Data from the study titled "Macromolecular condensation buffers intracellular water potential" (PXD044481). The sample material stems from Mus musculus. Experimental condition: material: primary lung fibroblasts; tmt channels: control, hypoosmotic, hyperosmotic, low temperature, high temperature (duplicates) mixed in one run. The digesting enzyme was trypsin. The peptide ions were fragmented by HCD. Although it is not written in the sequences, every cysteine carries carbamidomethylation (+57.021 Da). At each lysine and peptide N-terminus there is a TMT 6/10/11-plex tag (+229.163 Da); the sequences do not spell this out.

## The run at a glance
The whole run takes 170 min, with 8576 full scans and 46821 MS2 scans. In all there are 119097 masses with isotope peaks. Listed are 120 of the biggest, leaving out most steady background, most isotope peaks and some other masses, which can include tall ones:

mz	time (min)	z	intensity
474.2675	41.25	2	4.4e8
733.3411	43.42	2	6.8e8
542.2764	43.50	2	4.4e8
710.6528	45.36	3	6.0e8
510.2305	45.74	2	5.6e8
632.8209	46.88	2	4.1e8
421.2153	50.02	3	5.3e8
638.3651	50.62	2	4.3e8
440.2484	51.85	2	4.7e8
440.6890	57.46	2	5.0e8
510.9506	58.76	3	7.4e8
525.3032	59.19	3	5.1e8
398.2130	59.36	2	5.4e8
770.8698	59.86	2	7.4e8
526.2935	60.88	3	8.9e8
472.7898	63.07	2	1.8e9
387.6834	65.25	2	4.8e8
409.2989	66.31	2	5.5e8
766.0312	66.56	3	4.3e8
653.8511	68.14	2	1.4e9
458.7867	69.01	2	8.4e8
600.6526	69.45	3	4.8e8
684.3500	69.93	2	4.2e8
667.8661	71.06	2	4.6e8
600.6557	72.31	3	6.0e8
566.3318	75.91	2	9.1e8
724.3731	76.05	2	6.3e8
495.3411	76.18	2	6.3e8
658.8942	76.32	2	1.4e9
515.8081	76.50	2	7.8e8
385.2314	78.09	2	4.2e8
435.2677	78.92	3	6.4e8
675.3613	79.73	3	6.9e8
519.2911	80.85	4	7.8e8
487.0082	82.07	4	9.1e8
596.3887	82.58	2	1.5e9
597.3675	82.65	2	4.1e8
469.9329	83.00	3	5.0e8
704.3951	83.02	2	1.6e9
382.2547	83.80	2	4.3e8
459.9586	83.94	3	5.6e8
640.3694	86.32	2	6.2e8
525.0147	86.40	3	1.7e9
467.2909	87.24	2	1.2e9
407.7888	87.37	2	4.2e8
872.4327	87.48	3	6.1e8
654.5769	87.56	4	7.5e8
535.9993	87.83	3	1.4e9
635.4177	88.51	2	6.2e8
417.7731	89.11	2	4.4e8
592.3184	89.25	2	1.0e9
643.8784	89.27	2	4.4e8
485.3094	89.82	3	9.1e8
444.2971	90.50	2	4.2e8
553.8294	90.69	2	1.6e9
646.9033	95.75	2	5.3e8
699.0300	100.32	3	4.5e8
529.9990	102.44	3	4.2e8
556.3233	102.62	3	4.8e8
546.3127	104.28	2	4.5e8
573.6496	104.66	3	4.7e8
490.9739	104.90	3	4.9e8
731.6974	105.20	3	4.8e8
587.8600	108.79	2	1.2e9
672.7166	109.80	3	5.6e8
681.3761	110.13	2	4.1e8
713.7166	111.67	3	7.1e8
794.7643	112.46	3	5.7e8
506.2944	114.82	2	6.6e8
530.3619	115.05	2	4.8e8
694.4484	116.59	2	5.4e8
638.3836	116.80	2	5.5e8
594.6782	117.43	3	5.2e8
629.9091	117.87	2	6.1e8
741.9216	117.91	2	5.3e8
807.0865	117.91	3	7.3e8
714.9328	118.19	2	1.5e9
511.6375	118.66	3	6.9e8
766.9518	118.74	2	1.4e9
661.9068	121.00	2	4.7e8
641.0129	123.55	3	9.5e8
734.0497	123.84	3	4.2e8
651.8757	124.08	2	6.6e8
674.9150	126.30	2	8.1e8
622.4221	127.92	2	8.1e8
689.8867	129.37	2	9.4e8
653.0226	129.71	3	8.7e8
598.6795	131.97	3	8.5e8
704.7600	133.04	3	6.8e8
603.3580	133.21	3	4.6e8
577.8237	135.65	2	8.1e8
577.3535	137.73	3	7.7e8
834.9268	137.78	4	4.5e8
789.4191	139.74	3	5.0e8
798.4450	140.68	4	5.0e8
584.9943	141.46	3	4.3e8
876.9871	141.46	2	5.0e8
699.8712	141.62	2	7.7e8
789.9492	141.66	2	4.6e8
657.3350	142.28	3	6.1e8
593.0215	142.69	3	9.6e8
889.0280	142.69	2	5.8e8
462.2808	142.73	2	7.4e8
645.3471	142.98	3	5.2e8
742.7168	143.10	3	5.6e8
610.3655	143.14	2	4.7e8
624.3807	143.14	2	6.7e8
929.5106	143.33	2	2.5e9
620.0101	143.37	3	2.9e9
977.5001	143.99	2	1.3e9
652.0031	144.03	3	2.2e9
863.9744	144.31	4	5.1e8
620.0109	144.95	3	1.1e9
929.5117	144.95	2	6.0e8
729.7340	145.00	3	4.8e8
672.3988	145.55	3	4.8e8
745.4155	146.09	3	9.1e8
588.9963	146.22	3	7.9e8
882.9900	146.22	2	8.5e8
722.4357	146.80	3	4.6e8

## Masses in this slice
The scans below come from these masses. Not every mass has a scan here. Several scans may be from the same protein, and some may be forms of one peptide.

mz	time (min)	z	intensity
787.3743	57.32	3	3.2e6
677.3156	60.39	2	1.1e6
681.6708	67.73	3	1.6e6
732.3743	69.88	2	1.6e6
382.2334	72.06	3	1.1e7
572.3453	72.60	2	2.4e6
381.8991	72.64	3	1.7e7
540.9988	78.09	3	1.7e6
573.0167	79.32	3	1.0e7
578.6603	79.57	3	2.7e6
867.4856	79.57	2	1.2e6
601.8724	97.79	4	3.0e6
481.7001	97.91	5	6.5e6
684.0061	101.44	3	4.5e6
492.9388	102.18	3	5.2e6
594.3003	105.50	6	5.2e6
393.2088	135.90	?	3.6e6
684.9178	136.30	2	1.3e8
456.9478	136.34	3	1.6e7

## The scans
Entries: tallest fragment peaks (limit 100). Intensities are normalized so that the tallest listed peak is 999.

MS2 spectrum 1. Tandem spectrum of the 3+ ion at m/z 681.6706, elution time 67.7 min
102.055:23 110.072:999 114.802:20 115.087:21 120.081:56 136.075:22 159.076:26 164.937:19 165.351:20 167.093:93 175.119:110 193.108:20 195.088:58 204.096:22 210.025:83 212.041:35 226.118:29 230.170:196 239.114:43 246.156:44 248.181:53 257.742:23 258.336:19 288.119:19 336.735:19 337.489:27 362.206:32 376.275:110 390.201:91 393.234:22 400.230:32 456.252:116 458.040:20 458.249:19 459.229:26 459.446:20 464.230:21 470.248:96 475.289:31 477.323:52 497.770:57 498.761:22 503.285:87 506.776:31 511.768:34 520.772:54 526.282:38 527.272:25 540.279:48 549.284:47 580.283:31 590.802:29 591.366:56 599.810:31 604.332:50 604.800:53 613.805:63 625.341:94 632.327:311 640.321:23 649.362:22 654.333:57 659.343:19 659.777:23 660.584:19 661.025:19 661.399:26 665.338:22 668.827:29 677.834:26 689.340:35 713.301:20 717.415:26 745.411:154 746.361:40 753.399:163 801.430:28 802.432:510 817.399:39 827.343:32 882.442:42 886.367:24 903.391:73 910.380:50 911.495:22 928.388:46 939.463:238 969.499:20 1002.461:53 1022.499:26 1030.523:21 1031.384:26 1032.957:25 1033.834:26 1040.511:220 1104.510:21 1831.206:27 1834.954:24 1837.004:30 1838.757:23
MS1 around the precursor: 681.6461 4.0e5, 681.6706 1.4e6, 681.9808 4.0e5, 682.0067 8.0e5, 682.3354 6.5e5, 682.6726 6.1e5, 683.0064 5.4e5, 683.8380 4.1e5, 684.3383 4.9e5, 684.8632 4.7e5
Interpreted peaks:
ion	m/z
y1	175.119
y2	246.156
y4	464.230
y6	689.340
y7	746.361
y8	817.399
y11	1104.510
b1	390.201
b2	503.285
b3	632.327
b4	745.411
b5	802.432
b6 2+	470.248
b7 2+	520.772
b8 2+	549.284
b9 2+	613.805
b11 2+	677.834
y4-CH4SO	400.230
y6-CH4SO	625.341
y8-CH4SO	753.399
y9-CH4SO	882.442
y10-CH4SO	939.463
y11-CH4SO	1040.511
b7-H2O 2+	511.768
b8-H2O 2+	540.279
b9-H2O 2+	604.800
b10-H2O 2+	640.321
b11-H2O 2+	668.827
a1	362.206
a2	475.289
a3	604.332
a4	717.415
int. TG	159.076
int. GH-CO	167.093
int. GH	195.088
int. PQ	226.118
int. HT	239.114
int. TGE	288.119
immonium E	102.055
immonium H	110.072
cleaved tag	230.170
Rank 1: CLELGHTGEAGPQAM[Oxidation]AR
P(correct): 99%
From: Phosphoribosylformylglycinamidine synthase (Pfas, Q5SUR0)

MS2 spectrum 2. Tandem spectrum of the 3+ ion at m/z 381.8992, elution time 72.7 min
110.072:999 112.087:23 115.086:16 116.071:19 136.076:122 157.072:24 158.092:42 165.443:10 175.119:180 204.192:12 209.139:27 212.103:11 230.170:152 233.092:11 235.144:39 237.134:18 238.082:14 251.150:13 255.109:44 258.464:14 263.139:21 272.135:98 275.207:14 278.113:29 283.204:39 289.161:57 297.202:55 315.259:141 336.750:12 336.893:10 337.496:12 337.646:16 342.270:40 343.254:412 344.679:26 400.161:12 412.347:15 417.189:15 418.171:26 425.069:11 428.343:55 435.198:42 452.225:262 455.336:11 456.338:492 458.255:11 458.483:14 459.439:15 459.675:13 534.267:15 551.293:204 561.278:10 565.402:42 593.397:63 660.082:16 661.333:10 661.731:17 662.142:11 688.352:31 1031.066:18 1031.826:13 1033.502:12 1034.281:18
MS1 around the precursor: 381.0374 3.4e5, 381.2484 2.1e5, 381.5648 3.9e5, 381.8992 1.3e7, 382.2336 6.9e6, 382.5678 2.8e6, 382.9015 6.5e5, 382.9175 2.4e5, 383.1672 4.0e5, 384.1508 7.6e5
Interpreted peaks:
ion	m/z
y1	175.119
y2	289.161
y3	452.225
y4	551.293
y5	688.352
y5 2+	344.679
b1	343.254
b2	456.338
b3	593.397
b3 2+	297.202
y1-NH3	158.092
y2-NH3	272.135
y3-NH3	435.198
y4-NH3	534.267
a1	315.259
a2	428.343
a3	565.402
int. HV-CO	209.139
int. VY-CO	235.144
int. HV	237.134
int. LH	251.150
int. VY	263.139
int. YN	278.113
immonium H	110.072
immonium R-NH3	112.087
immonium Y	136.076
cleaved tag	230.170
Rank 1: ILHVYNR
P(correct): 99%
From: A disintegrin and metalloproteinase with thrombospondin motifs 5 (Adamts5, Q9R001)

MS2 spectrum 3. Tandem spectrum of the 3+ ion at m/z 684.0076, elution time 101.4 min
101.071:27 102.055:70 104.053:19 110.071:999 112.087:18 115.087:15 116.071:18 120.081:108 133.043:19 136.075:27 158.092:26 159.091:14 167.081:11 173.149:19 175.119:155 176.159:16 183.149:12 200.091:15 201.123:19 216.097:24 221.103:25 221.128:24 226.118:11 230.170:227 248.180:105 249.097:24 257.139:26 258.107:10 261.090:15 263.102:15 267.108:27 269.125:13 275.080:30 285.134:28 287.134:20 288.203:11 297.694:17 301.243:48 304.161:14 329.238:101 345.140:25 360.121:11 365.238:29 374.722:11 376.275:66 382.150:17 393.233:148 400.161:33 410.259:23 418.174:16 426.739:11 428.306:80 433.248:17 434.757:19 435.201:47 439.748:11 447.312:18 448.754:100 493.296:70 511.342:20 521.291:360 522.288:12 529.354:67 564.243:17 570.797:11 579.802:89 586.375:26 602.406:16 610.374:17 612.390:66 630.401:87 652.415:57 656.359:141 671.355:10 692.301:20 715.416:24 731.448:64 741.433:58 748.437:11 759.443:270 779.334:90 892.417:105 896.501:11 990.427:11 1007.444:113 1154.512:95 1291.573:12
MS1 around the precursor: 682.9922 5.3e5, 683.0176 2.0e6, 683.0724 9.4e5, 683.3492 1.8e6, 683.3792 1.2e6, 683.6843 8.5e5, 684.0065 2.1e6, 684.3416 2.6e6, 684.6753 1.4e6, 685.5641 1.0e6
Interpreted peaks:
ion	m/z
y1	175.119
y2	304.161
y3	435.201
y4	564.243
y5	692.301
y6	779.334
y7	892.417
y8	1007.444
y9	1154.512
y10	1291.573
b1	329.238
b2	428.306
b3	529.354
b4	630.401
b5	759.443
b6	896.501
b6 2+	448.754
b7 2+	522.288
b8 2+	579.802
y1-NH3	158.092
y2-NH3	287.134
y3-NH3	418.174
y8-NH3	990.427
b3-H2O	511.342
b4-H2O	612.390
b5-H2O	741.433
b6-H2O 2+	439.748
b8-H2O 2+	570.797
a1	301.243
a4	602.406
a5	731.448
int. VT	201.123
int. SQ	216.097
int. EH-H2O	249.097
int. HF-CO	257.139
int. QE	258.107
int. EM	261.090
int. FD	263.102
int. EH	267.108
int. HF	285.134
int. SQE	345.140
int. HFD	400.161
immonium Q	101.071
immonium E	102.055
immonium M	104.053
immonium H	110.071
immonium R-NH3	112.087
immonium F	120.081
cleaved tag	230.170
Rank 1: VVTTEHFDLSQEMER
P(correct): 99%
From: Ankyrin repeat domain-containing protein 13A (Ankrd13a, Q80UP5)

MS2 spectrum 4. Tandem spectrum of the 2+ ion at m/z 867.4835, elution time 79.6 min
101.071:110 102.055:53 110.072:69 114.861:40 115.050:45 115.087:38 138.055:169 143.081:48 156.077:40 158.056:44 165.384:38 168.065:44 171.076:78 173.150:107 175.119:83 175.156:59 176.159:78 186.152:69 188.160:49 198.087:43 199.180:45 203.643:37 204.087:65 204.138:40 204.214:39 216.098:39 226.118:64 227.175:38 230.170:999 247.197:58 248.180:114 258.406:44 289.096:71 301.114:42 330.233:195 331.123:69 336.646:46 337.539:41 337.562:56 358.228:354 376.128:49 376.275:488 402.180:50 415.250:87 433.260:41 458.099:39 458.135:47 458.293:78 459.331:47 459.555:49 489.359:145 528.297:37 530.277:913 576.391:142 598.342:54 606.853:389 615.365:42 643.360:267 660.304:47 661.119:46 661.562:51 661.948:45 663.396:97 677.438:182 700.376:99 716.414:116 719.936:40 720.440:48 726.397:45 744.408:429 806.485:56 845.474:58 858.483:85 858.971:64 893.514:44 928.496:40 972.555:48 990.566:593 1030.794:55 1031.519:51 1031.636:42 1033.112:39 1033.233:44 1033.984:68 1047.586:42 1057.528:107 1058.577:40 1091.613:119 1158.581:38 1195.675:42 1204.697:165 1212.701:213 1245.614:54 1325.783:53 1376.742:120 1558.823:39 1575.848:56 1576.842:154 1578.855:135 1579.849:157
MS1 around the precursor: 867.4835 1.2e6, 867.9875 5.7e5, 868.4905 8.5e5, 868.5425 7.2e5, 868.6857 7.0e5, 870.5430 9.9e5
Interpreted peaks:
ion	m/z
y1	376.275
y2	489.359
y3	576.391
y4	677.438
y5	806.485
y6	893.514
y7	990.566
y8	1091.613
y9	1204.697
y11	1376.742
b1	358.228
b2	415.250
b3	530.277
b4	643.360
b5	744.408
b7	928.496
b8	1057.528
b9	1158.581
b10	1245.614
y7-H2O	972.555
b5-H2O	726.397
a1	330.233
a4	615.365
a5	716.414
parent-H2O 2+	858.483
parent-NH3 2+	858.971
immonium Q	101.071
immonium E	102.055
cleaved tag	230.170
Rank 1: QGDLTPSETSLK
P(correct): 99%
From: Terminal uridylyltransferase 4 (Tut4, B2RX14)

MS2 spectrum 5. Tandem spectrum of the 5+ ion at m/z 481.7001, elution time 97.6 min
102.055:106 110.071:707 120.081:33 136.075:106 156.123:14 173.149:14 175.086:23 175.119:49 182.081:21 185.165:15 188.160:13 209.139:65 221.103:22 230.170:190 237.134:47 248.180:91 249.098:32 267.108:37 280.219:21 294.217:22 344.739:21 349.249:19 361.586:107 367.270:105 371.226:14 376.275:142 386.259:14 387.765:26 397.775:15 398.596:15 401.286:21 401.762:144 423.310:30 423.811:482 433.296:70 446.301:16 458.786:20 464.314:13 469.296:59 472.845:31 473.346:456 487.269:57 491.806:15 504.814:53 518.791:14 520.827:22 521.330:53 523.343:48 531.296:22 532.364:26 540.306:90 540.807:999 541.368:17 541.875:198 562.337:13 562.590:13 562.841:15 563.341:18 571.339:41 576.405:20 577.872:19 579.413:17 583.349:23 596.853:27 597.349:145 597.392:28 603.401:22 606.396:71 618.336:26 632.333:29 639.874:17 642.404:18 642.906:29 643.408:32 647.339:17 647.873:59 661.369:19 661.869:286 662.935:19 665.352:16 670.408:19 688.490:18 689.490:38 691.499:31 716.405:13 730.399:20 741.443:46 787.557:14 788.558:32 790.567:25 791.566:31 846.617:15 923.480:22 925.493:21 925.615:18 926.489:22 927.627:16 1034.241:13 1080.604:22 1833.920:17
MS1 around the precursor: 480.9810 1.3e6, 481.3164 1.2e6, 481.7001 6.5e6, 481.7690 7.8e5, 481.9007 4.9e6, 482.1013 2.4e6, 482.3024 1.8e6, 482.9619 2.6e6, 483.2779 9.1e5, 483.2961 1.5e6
Interpreted peaks:
ion	m/z
y1	376.275
y2 2+	367.270
y3	846.617
y3 2+	423.811
y4 2+	473.346
y5 2+	541.875
y5 3+	361.586
y6 2+	606.396
y7 2+	662.935
b1 2+	294.217
b2 2+	344.739
b3 2+	401.762
b5	1080.604
b5 2+	540.807
b6 2+	597.349
b7 2+	661.869
b8 2+	730.399
b8 3+	487.269
y6-H2O 2+	597.392
int. HV-CO	209.139
int. HV	237.134
int. EH-H2O	249.098
int. EH	267.108
immonium E	102.055
immonium H	110.071
immonium Y	136.075
cleaved tag	230.170
Rank 1: KTNYDIEHVIKK
P(correct): 99%
From: Annexin A6 (Anxa6, P14824)

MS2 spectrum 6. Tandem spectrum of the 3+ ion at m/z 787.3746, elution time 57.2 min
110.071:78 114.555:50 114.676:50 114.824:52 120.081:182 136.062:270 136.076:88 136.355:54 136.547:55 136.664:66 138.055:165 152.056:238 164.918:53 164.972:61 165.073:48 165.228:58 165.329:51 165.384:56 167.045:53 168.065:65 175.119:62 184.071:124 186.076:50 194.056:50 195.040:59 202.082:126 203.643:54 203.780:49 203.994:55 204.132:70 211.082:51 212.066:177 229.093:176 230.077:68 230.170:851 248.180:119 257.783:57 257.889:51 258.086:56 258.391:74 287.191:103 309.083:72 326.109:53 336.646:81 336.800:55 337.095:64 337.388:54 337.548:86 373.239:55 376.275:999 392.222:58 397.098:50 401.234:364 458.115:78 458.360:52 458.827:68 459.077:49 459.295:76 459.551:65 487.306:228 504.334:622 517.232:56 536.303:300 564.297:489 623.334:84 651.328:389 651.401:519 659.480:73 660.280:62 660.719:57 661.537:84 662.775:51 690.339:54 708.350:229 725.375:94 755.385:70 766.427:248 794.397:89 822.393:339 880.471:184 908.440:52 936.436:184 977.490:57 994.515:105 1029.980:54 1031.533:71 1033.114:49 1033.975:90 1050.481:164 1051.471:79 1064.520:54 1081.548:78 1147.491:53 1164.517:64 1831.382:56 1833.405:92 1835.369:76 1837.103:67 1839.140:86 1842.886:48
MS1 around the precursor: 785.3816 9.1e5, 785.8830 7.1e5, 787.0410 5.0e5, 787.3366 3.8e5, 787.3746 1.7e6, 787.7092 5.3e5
Interpreted peaks:
ion	m/z
y1	376.275
y2	504.334
y3	651.401
y4	766.427
y5	880.471
y6	994.515
y7	1081.548
b1	287.191
b2	401.234
b3	564.297
b4	651.328
b5	708.350
b6	822.393
b7	936.436
b8	1050.481
b9	1164.517
y2-NH3	487.306
y6-NH3	977.490
y7-NH3	1064.520
b5-H2O	690.339
b9-NH3	1147.491
a2	373.239
a3	536.303
a4	623.334
a6	794.397
a7	908.440
int. NS-H2O	184.071
int. NS	202.082
int. NN	229.093
int. ND	230.077
immonium F	120.081
immonium Y	136.076
cleaved tag	230.170
Rank 1: GNYSGNNNNNSNNDFQK as its M+1 isotope
P(correct): 99%
From: Thyroid hormone receptor-associated protein 3 (Thrap3, Q569Z6)

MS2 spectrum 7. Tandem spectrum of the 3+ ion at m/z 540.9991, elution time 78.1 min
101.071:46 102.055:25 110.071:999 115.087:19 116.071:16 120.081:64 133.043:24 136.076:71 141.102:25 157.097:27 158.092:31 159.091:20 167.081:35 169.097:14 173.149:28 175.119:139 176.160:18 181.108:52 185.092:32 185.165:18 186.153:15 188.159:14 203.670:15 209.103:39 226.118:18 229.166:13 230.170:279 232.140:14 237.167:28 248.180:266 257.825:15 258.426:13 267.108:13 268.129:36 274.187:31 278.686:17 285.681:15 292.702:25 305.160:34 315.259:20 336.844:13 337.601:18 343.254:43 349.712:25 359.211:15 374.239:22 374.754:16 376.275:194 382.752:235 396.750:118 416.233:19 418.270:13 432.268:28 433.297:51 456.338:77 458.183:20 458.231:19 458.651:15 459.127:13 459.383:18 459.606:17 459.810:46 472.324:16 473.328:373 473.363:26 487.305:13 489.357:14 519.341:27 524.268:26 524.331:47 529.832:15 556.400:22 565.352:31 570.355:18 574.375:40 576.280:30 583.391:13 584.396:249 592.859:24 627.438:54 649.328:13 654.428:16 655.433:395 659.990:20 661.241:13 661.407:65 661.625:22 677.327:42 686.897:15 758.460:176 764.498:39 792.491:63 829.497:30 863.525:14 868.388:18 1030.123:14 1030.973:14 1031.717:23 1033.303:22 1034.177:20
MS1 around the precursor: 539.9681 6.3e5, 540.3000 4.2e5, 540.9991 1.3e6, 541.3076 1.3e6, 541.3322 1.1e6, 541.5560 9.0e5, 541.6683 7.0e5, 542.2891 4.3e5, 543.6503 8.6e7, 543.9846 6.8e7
Interpreted peaks:
ion	m/z
y1	376.275
y2	473.328
y2 2+	237.167
y3	574.375
y4	661.407
y5	758.460
y6	829.497
b1	343.254
b2	456.338
b3	584.396
b4	655.433
b5	792.491
b5 2+	396.750
b6	863.525
b6 2+	432.268
y3-H2O 2+	278.686
a1	315.259
a3	556.400
a4	627.438
a5	764.498
int. AP-CO	141.102
int. PS-CO	157.097
int. PS-H2O	167.081
int. AP	169.097
int. AH-CO	181.108
int. PS	185.092
int. AH	209.103
immonium Q	101.071
immonium H	110.071
cleaved tag	230.170
Rank 1: LLQAHAPSTPK
P(correct): 99%
From: Tyrosyl-DNA phosphodiesterase 1 (Tdp1, Q8BJ37)

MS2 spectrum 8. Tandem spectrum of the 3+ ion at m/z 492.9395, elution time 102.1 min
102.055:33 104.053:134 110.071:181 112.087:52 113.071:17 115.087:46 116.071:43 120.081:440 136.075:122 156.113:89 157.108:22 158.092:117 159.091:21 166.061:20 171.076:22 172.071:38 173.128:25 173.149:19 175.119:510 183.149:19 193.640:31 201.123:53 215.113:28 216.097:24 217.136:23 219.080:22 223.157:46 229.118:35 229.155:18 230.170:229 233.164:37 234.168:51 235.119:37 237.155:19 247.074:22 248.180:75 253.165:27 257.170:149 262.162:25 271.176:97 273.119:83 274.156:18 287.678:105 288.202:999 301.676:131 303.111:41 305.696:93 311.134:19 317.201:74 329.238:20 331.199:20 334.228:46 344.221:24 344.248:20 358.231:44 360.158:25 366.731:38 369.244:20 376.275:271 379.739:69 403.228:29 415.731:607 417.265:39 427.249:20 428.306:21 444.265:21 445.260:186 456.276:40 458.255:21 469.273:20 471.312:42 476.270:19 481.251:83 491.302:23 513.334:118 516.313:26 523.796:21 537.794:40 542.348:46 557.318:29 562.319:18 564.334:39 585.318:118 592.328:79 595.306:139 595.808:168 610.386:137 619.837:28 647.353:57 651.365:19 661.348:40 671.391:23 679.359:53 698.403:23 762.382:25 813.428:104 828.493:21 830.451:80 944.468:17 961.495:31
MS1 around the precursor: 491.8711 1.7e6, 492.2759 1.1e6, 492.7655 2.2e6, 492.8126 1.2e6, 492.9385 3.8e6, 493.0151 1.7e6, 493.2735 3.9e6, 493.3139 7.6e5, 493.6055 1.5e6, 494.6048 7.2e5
Interpreted peaks:
ion	m/z
y1	175.119
y2	288.202
y3	403.228
y4	516.313
y5	647.353
y6	762.382
b1 2+	193.640
b2 2+	237.155
b3 2+	301.676
b5	830.451
b5 2+	415.731
b6	961.495
b6 2+	481.251
b7 2+	537.794
b8 2+	595.306
y1-H2O	157.108
y1-NH3	158.092
y2-NH3	271.176
b2-NH3	456.276
b3-NH3	585.318
b4-NH3	698.403
b5-NH3	813.428
b6-NH3	944.468
int. LD-CO	201.123
int. DM-CO	219.080
int. LD	229.118
int. DM	247.074
int. LDM	360.158
immonium E	102.055
immonium M	104.053
immonium R-NH3	112.087
cleaved tag	230.170
b8 2+ M+1	595.808
Rank 1: RSELDMLDIR
P(correct): 99%
From: Annexin A6 (Anxa6, P14824)

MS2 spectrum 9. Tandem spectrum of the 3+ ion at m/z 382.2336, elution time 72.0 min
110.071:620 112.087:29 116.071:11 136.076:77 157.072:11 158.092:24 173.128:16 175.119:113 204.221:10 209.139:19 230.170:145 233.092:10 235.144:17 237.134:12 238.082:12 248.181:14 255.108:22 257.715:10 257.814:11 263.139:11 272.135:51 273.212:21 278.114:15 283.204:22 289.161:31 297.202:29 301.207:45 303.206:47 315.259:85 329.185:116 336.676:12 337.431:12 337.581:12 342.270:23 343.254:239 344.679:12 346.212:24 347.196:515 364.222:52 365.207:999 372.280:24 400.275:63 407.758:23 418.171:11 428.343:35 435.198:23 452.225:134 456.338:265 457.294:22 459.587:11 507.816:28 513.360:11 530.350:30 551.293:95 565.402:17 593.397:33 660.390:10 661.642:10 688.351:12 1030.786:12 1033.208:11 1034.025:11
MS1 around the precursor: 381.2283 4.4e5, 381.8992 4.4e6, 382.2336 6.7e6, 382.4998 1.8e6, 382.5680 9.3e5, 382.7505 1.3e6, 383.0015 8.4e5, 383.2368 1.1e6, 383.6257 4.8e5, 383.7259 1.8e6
Interpreted peaks:
ion	m/z
y1	175.119
y2	289.161
y3	452.225
y4	551.293
y5	688.351
y5 2+	344.679
b1	343.254
b2	456.338
b3	593.397
b3 2+	297.202
y1-NH3	158.092
y2-NH3	272.135
y3-NH3	435.198
a1	315.259
a2	428.343
a3	565.402
int. HV-CO	209.139
int. VY-CO	235.144
int. HV	237.134
int. VY	263.139
int. YN	278.114
immonium H	110.071
immonium R-NH3	112.087
immonium Y	136.076
cleaved tag	230.170
Rank 1: ILHVYNR as its M+1 isotope
P(correct): 99%
From: A disintegrin and metalloproteinase with thrombospondin motifs 5 (Adamts5, Q9R001)

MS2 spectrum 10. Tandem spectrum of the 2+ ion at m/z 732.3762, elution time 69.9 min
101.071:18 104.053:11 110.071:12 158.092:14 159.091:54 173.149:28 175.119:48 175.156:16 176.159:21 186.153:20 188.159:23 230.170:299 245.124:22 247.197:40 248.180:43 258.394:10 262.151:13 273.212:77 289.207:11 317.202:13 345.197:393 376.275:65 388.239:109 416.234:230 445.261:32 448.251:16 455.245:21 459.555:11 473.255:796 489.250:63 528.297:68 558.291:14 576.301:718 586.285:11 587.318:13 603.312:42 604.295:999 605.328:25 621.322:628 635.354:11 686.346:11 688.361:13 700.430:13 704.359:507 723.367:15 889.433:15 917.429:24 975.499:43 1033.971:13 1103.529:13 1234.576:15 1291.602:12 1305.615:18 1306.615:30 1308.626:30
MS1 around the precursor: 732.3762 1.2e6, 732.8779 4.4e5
Interpreted peaks:
ion	m/z
y1	175.119
y2	262.151
y4	448.251
y8	975.499
b1	317.202
b3	489.250
b6	917.429
b8	1103.529
y1-NH3	158.092
y2-NH3	245.124
a1	289.207
a6	889.433
parent-H2O 2+	723.367
immonium Q	101.071
immonium W	159.091
cleaved tag	230.170
Rank 1: SGDQNWVSVSR
P(correct): 90%
From: Bromodomain-containing protein 8 (Brd8, Q8R3B7)

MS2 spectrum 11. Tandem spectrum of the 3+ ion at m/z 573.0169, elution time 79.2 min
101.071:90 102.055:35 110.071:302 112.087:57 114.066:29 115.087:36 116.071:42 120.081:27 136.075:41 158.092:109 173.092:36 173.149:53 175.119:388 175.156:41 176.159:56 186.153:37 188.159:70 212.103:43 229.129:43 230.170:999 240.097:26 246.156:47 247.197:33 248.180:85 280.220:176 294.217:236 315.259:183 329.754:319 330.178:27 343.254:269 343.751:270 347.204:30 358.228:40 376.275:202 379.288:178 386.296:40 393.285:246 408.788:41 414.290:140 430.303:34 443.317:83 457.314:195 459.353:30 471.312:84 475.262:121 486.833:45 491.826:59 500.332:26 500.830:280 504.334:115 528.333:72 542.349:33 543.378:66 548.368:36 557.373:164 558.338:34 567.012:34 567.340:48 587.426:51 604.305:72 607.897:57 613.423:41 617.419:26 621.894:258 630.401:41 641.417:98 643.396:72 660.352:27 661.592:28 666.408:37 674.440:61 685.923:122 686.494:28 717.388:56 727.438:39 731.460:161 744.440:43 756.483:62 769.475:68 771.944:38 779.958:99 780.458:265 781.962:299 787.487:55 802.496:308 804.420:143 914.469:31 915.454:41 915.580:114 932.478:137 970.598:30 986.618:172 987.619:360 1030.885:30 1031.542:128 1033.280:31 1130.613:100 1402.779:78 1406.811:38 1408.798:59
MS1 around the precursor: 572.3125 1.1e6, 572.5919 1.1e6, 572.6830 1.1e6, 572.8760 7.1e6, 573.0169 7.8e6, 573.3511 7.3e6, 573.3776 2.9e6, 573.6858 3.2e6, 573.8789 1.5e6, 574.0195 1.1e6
Interpreted peaks:
ion	m/z
y1	175.119
y2	246.156
y3	347.204
y4	475.262
y5	604.305
y6	717.388
y7	804.420
y8	932.478
y9	1031.542
y10	1130.613
b1	587.426
b1 2+	294.217
b2	686.494
b2 2+	343.751
b3 2+	393.285
b4 2+	457.314
b5 2+	500.830
b6 2+	557.373
b7 2+	621.894
b8 2+	685.923
y1-NH3	158.092
y2-NH3	229.129
y3-NH3	330.178
y8-H2O	914.469
y8-NH3	915.454
b5-H2O 2+	491.826
b6-H2O 2+	548.368
b9-H2O 2+	727.438
parent-H2O 3+	567.012
parent-NH3 3+	567.340
immonium Q	101.071
immonium E	102.055
immonium R-NH3	112.087
cleaved tag	230.170
Rank 1: KVVQSLEQTAR
P(correct): 99%
From: Translin (Tsn, Q62348)

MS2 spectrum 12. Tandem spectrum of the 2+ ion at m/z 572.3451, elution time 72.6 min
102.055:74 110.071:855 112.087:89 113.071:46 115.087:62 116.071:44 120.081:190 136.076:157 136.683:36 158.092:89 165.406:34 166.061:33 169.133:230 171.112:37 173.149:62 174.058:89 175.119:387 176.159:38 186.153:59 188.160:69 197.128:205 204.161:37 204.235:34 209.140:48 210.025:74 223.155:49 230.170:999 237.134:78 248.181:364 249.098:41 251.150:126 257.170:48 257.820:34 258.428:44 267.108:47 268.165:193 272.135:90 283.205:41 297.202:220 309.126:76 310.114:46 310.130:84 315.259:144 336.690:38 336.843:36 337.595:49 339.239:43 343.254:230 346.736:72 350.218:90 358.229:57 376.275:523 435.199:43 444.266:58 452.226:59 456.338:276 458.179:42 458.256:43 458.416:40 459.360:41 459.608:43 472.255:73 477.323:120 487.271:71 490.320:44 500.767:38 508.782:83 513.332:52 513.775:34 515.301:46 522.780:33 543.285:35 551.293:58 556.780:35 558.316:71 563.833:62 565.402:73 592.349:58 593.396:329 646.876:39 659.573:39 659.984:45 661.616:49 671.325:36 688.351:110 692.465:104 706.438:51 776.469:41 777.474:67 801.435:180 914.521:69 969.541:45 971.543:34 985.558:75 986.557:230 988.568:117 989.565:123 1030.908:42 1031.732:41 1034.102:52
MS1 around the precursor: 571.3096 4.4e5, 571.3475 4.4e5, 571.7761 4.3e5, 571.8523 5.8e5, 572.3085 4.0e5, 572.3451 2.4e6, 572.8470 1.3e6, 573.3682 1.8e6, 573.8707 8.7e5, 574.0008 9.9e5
The same neutral mass as scan 2, at another charge and at about the same time. Recurring here: scan 2's b1, b2, b3, y1, y3, y4 and y5.
Interpreted peaks:
ion	m/z
y1	175.119
y3	452.226
y4	551.293
y5	688.351
y6	801.435
b1	343.254
b2	456.338
b3	593.396
b4	692.465
b4 2+	346.736
y1-NH3	158.092
y2-NH3	272.135
y3-NH3	435.199
y5-NH3	671.325
a1	315.259
a3	565.402
parent-NH3 2+	563.833
int. LHV	350.218
immonium H	110.071
immonium R-NH3	112.087
immonium Y	136.076
cleaved tag	230.170
Rank 1: ILHVYNR
P(correct): 95%
From: A disintegrin and metalloproteinase with thrombospondin motifs 5 (Adamts5, Q9R001)

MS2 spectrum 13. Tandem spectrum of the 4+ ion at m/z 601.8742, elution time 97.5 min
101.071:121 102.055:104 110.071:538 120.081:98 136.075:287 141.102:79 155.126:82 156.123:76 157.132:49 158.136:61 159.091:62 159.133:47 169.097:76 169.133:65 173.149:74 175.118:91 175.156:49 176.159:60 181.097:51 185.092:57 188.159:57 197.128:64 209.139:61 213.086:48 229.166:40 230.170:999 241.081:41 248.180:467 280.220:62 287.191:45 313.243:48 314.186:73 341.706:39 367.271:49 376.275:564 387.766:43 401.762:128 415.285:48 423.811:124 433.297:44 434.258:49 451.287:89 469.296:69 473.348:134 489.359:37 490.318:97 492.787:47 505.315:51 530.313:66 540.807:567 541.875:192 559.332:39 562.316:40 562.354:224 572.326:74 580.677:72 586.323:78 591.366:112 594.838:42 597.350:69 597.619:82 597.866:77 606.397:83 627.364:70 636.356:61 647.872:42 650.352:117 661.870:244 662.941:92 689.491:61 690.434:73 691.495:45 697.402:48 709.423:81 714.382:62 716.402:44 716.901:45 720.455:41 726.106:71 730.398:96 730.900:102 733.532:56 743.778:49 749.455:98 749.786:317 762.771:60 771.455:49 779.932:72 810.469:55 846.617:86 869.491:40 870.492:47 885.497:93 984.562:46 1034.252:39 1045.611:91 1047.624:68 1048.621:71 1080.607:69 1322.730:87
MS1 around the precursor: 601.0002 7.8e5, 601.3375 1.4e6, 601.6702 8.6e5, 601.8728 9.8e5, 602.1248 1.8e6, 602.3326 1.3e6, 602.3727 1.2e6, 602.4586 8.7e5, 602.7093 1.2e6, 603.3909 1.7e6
Same neutral mass as scan 5, in a different charge state and at about the same time. Recurring here: scan 5's y1, y2 2+, y3, y3 2+, y4 2+, y5 2+, y6 2+ and y7 2+.
Interpreted peaks:
ion	m/z
y1	376.275
y2	733.532
y2 2+	367.271
y3	846.617
y3 2+	423.811
y4 2+	473.348
y5 2+	541.875
y6 2+	606.397
y7 2+	662.941
y8 2+	720.455
b3 2+	401.762
b5	1080.607
b5 2+	540.807
b6 2+	597.350
b7	1322.730
b7 2+	661.870
b8 2+	730.398
b9 2+	779.932
parent-NH3 4+	597.619
immonium E	102.055
immonium H	110.071
immonium Y	136.075
cleaved tag	230.170
parent-NH3 4+ M+1	597.866
b8 2+ M+1	730.900
Rank 1: KTNYDIEHVIKK
P(correct): 99%
From: Annexin A6 (Anxa6, P14824)

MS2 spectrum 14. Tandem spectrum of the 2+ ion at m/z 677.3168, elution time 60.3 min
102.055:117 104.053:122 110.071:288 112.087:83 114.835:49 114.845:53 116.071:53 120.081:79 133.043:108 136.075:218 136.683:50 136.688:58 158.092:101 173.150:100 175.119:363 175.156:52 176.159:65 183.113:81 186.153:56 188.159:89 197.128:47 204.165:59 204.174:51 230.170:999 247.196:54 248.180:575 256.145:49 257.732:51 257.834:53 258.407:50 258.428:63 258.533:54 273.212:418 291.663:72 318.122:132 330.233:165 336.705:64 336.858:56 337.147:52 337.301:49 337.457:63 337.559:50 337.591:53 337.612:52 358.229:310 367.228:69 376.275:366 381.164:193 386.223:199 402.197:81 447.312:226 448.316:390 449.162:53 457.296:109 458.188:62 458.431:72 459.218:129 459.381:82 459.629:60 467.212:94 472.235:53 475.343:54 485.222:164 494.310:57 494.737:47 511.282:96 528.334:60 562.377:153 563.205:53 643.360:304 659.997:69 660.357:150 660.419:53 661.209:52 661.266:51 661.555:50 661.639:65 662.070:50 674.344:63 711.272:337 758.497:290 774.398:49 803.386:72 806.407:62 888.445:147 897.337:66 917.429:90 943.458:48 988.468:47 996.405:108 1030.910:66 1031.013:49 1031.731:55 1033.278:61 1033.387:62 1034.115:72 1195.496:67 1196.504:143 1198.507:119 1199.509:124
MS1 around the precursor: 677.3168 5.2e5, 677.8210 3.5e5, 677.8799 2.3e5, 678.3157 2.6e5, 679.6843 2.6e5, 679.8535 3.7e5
Interpreted peaks:
ion	m/z
y1	175.119
y5	711.272
y7	897.337
y8	996.405
b1	358.229
b2	457.296
b3	528.334
b4	643.360
b5	774.398
b6	888.445
y1-NH3	158.092
y2-NH3	318.122
y3-NH3	449.162
y4-NH3	563.205
a1	330.233
immonium M	104.053
immonium R-NH3	112.087
immonium C(cam)	133.043
cleaved tag	230.170
Rank 1: QVADMNMCR
P(correct): 99%
From: Kelch-like protein 3 (Klhl3, E0CZ16) (or a close relative)

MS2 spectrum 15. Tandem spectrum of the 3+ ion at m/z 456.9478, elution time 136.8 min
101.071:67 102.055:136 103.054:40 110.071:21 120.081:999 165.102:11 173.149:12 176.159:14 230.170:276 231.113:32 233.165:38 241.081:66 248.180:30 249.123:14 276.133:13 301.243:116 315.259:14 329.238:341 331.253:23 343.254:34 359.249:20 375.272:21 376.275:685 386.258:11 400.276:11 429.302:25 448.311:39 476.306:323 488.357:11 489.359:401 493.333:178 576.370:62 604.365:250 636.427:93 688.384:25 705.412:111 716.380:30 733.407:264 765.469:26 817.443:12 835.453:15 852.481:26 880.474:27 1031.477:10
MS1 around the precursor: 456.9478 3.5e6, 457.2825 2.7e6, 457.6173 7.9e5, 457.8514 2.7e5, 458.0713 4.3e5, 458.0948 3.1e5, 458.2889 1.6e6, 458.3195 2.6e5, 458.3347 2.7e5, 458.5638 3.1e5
Interpreted peaks:
ion	m/z
y1	376.275
y2	489.359
y3	636.427
y4	765.469
b1	329.238
b2	476.306
b3	604.365
b4	733.407
b5	880.474
y1-NH3	359.249
b4-NH3	716.380
a1	301.243
a2	448.311
a3	576.370
a4	705.412
a5	852.481
int. FQ	276.133
immonium Q	101.071
immonium E	102.055
immonium F	120.081
cleaved tag	230.170
Rank 1: VFQEFIK
P(correct): 99%
From: Annexin A6 (Anxa6, P14824)

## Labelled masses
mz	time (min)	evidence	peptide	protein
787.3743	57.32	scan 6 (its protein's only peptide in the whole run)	GNYSGNNNNNSNNDFQK as its M+1 isotope	Thrap3 (rests on one peptide)
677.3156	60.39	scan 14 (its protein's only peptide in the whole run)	QVADMNMCR	Klhl3 (or a close relative) (rests on one peptide)
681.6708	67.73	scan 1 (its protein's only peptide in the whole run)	CLELGHTGEAGPQAM[Oxidation]AR	Pfas (rests on one peptide)
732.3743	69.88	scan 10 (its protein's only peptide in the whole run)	SGDQNWVSVSR	Brd8 (rests on one peptide)
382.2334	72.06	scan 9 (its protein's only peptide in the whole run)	ILHVYNR as its M+1 isotope	Adamts5 (rests on one peptide)
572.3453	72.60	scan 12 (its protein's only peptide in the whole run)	ILHVYNR	Adamts5 (rests on one peptide)
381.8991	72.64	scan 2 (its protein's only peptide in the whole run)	ILHVYNR	Adamts5 (rests on one peptide)
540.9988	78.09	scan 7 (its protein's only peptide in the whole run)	LLQAHAPSTPK	Tdp1 (rests on one peptide)
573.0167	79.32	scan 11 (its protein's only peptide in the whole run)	KVVQSLEQTAR	Tsn (rests on one peptide)
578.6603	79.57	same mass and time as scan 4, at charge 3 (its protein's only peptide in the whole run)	QGDLTPSETSLK	Tut4 (rests on one peptide)
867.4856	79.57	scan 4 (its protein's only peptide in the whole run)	QGDLTPSETSLK	Tut4 (rests on one peptide)
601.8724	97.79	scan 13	KTNYDIEHVIKK	Anxa6
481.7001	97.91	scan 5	KTNYDIEHVIKK	Anxa6
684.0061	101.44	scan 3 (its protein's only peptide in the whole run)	VVTTEHFDLSQEMER	Ankrd13a (rests on one peptide)
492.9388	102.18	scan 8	RSELDMLDIR	Anxa6
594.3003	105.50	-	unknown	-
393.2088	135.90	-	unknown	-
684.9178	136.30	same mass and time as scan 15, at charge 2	VFQEFIK	Anxa6
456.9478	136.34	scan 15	VFQEFIK	Anxa6

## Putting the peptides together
- Scans 5, 8, 13 and 15: 3 peptides of Annexin A6 (Anxa6, P14824). These scans cover residues 281-290 and 562-580 of its 673 residues.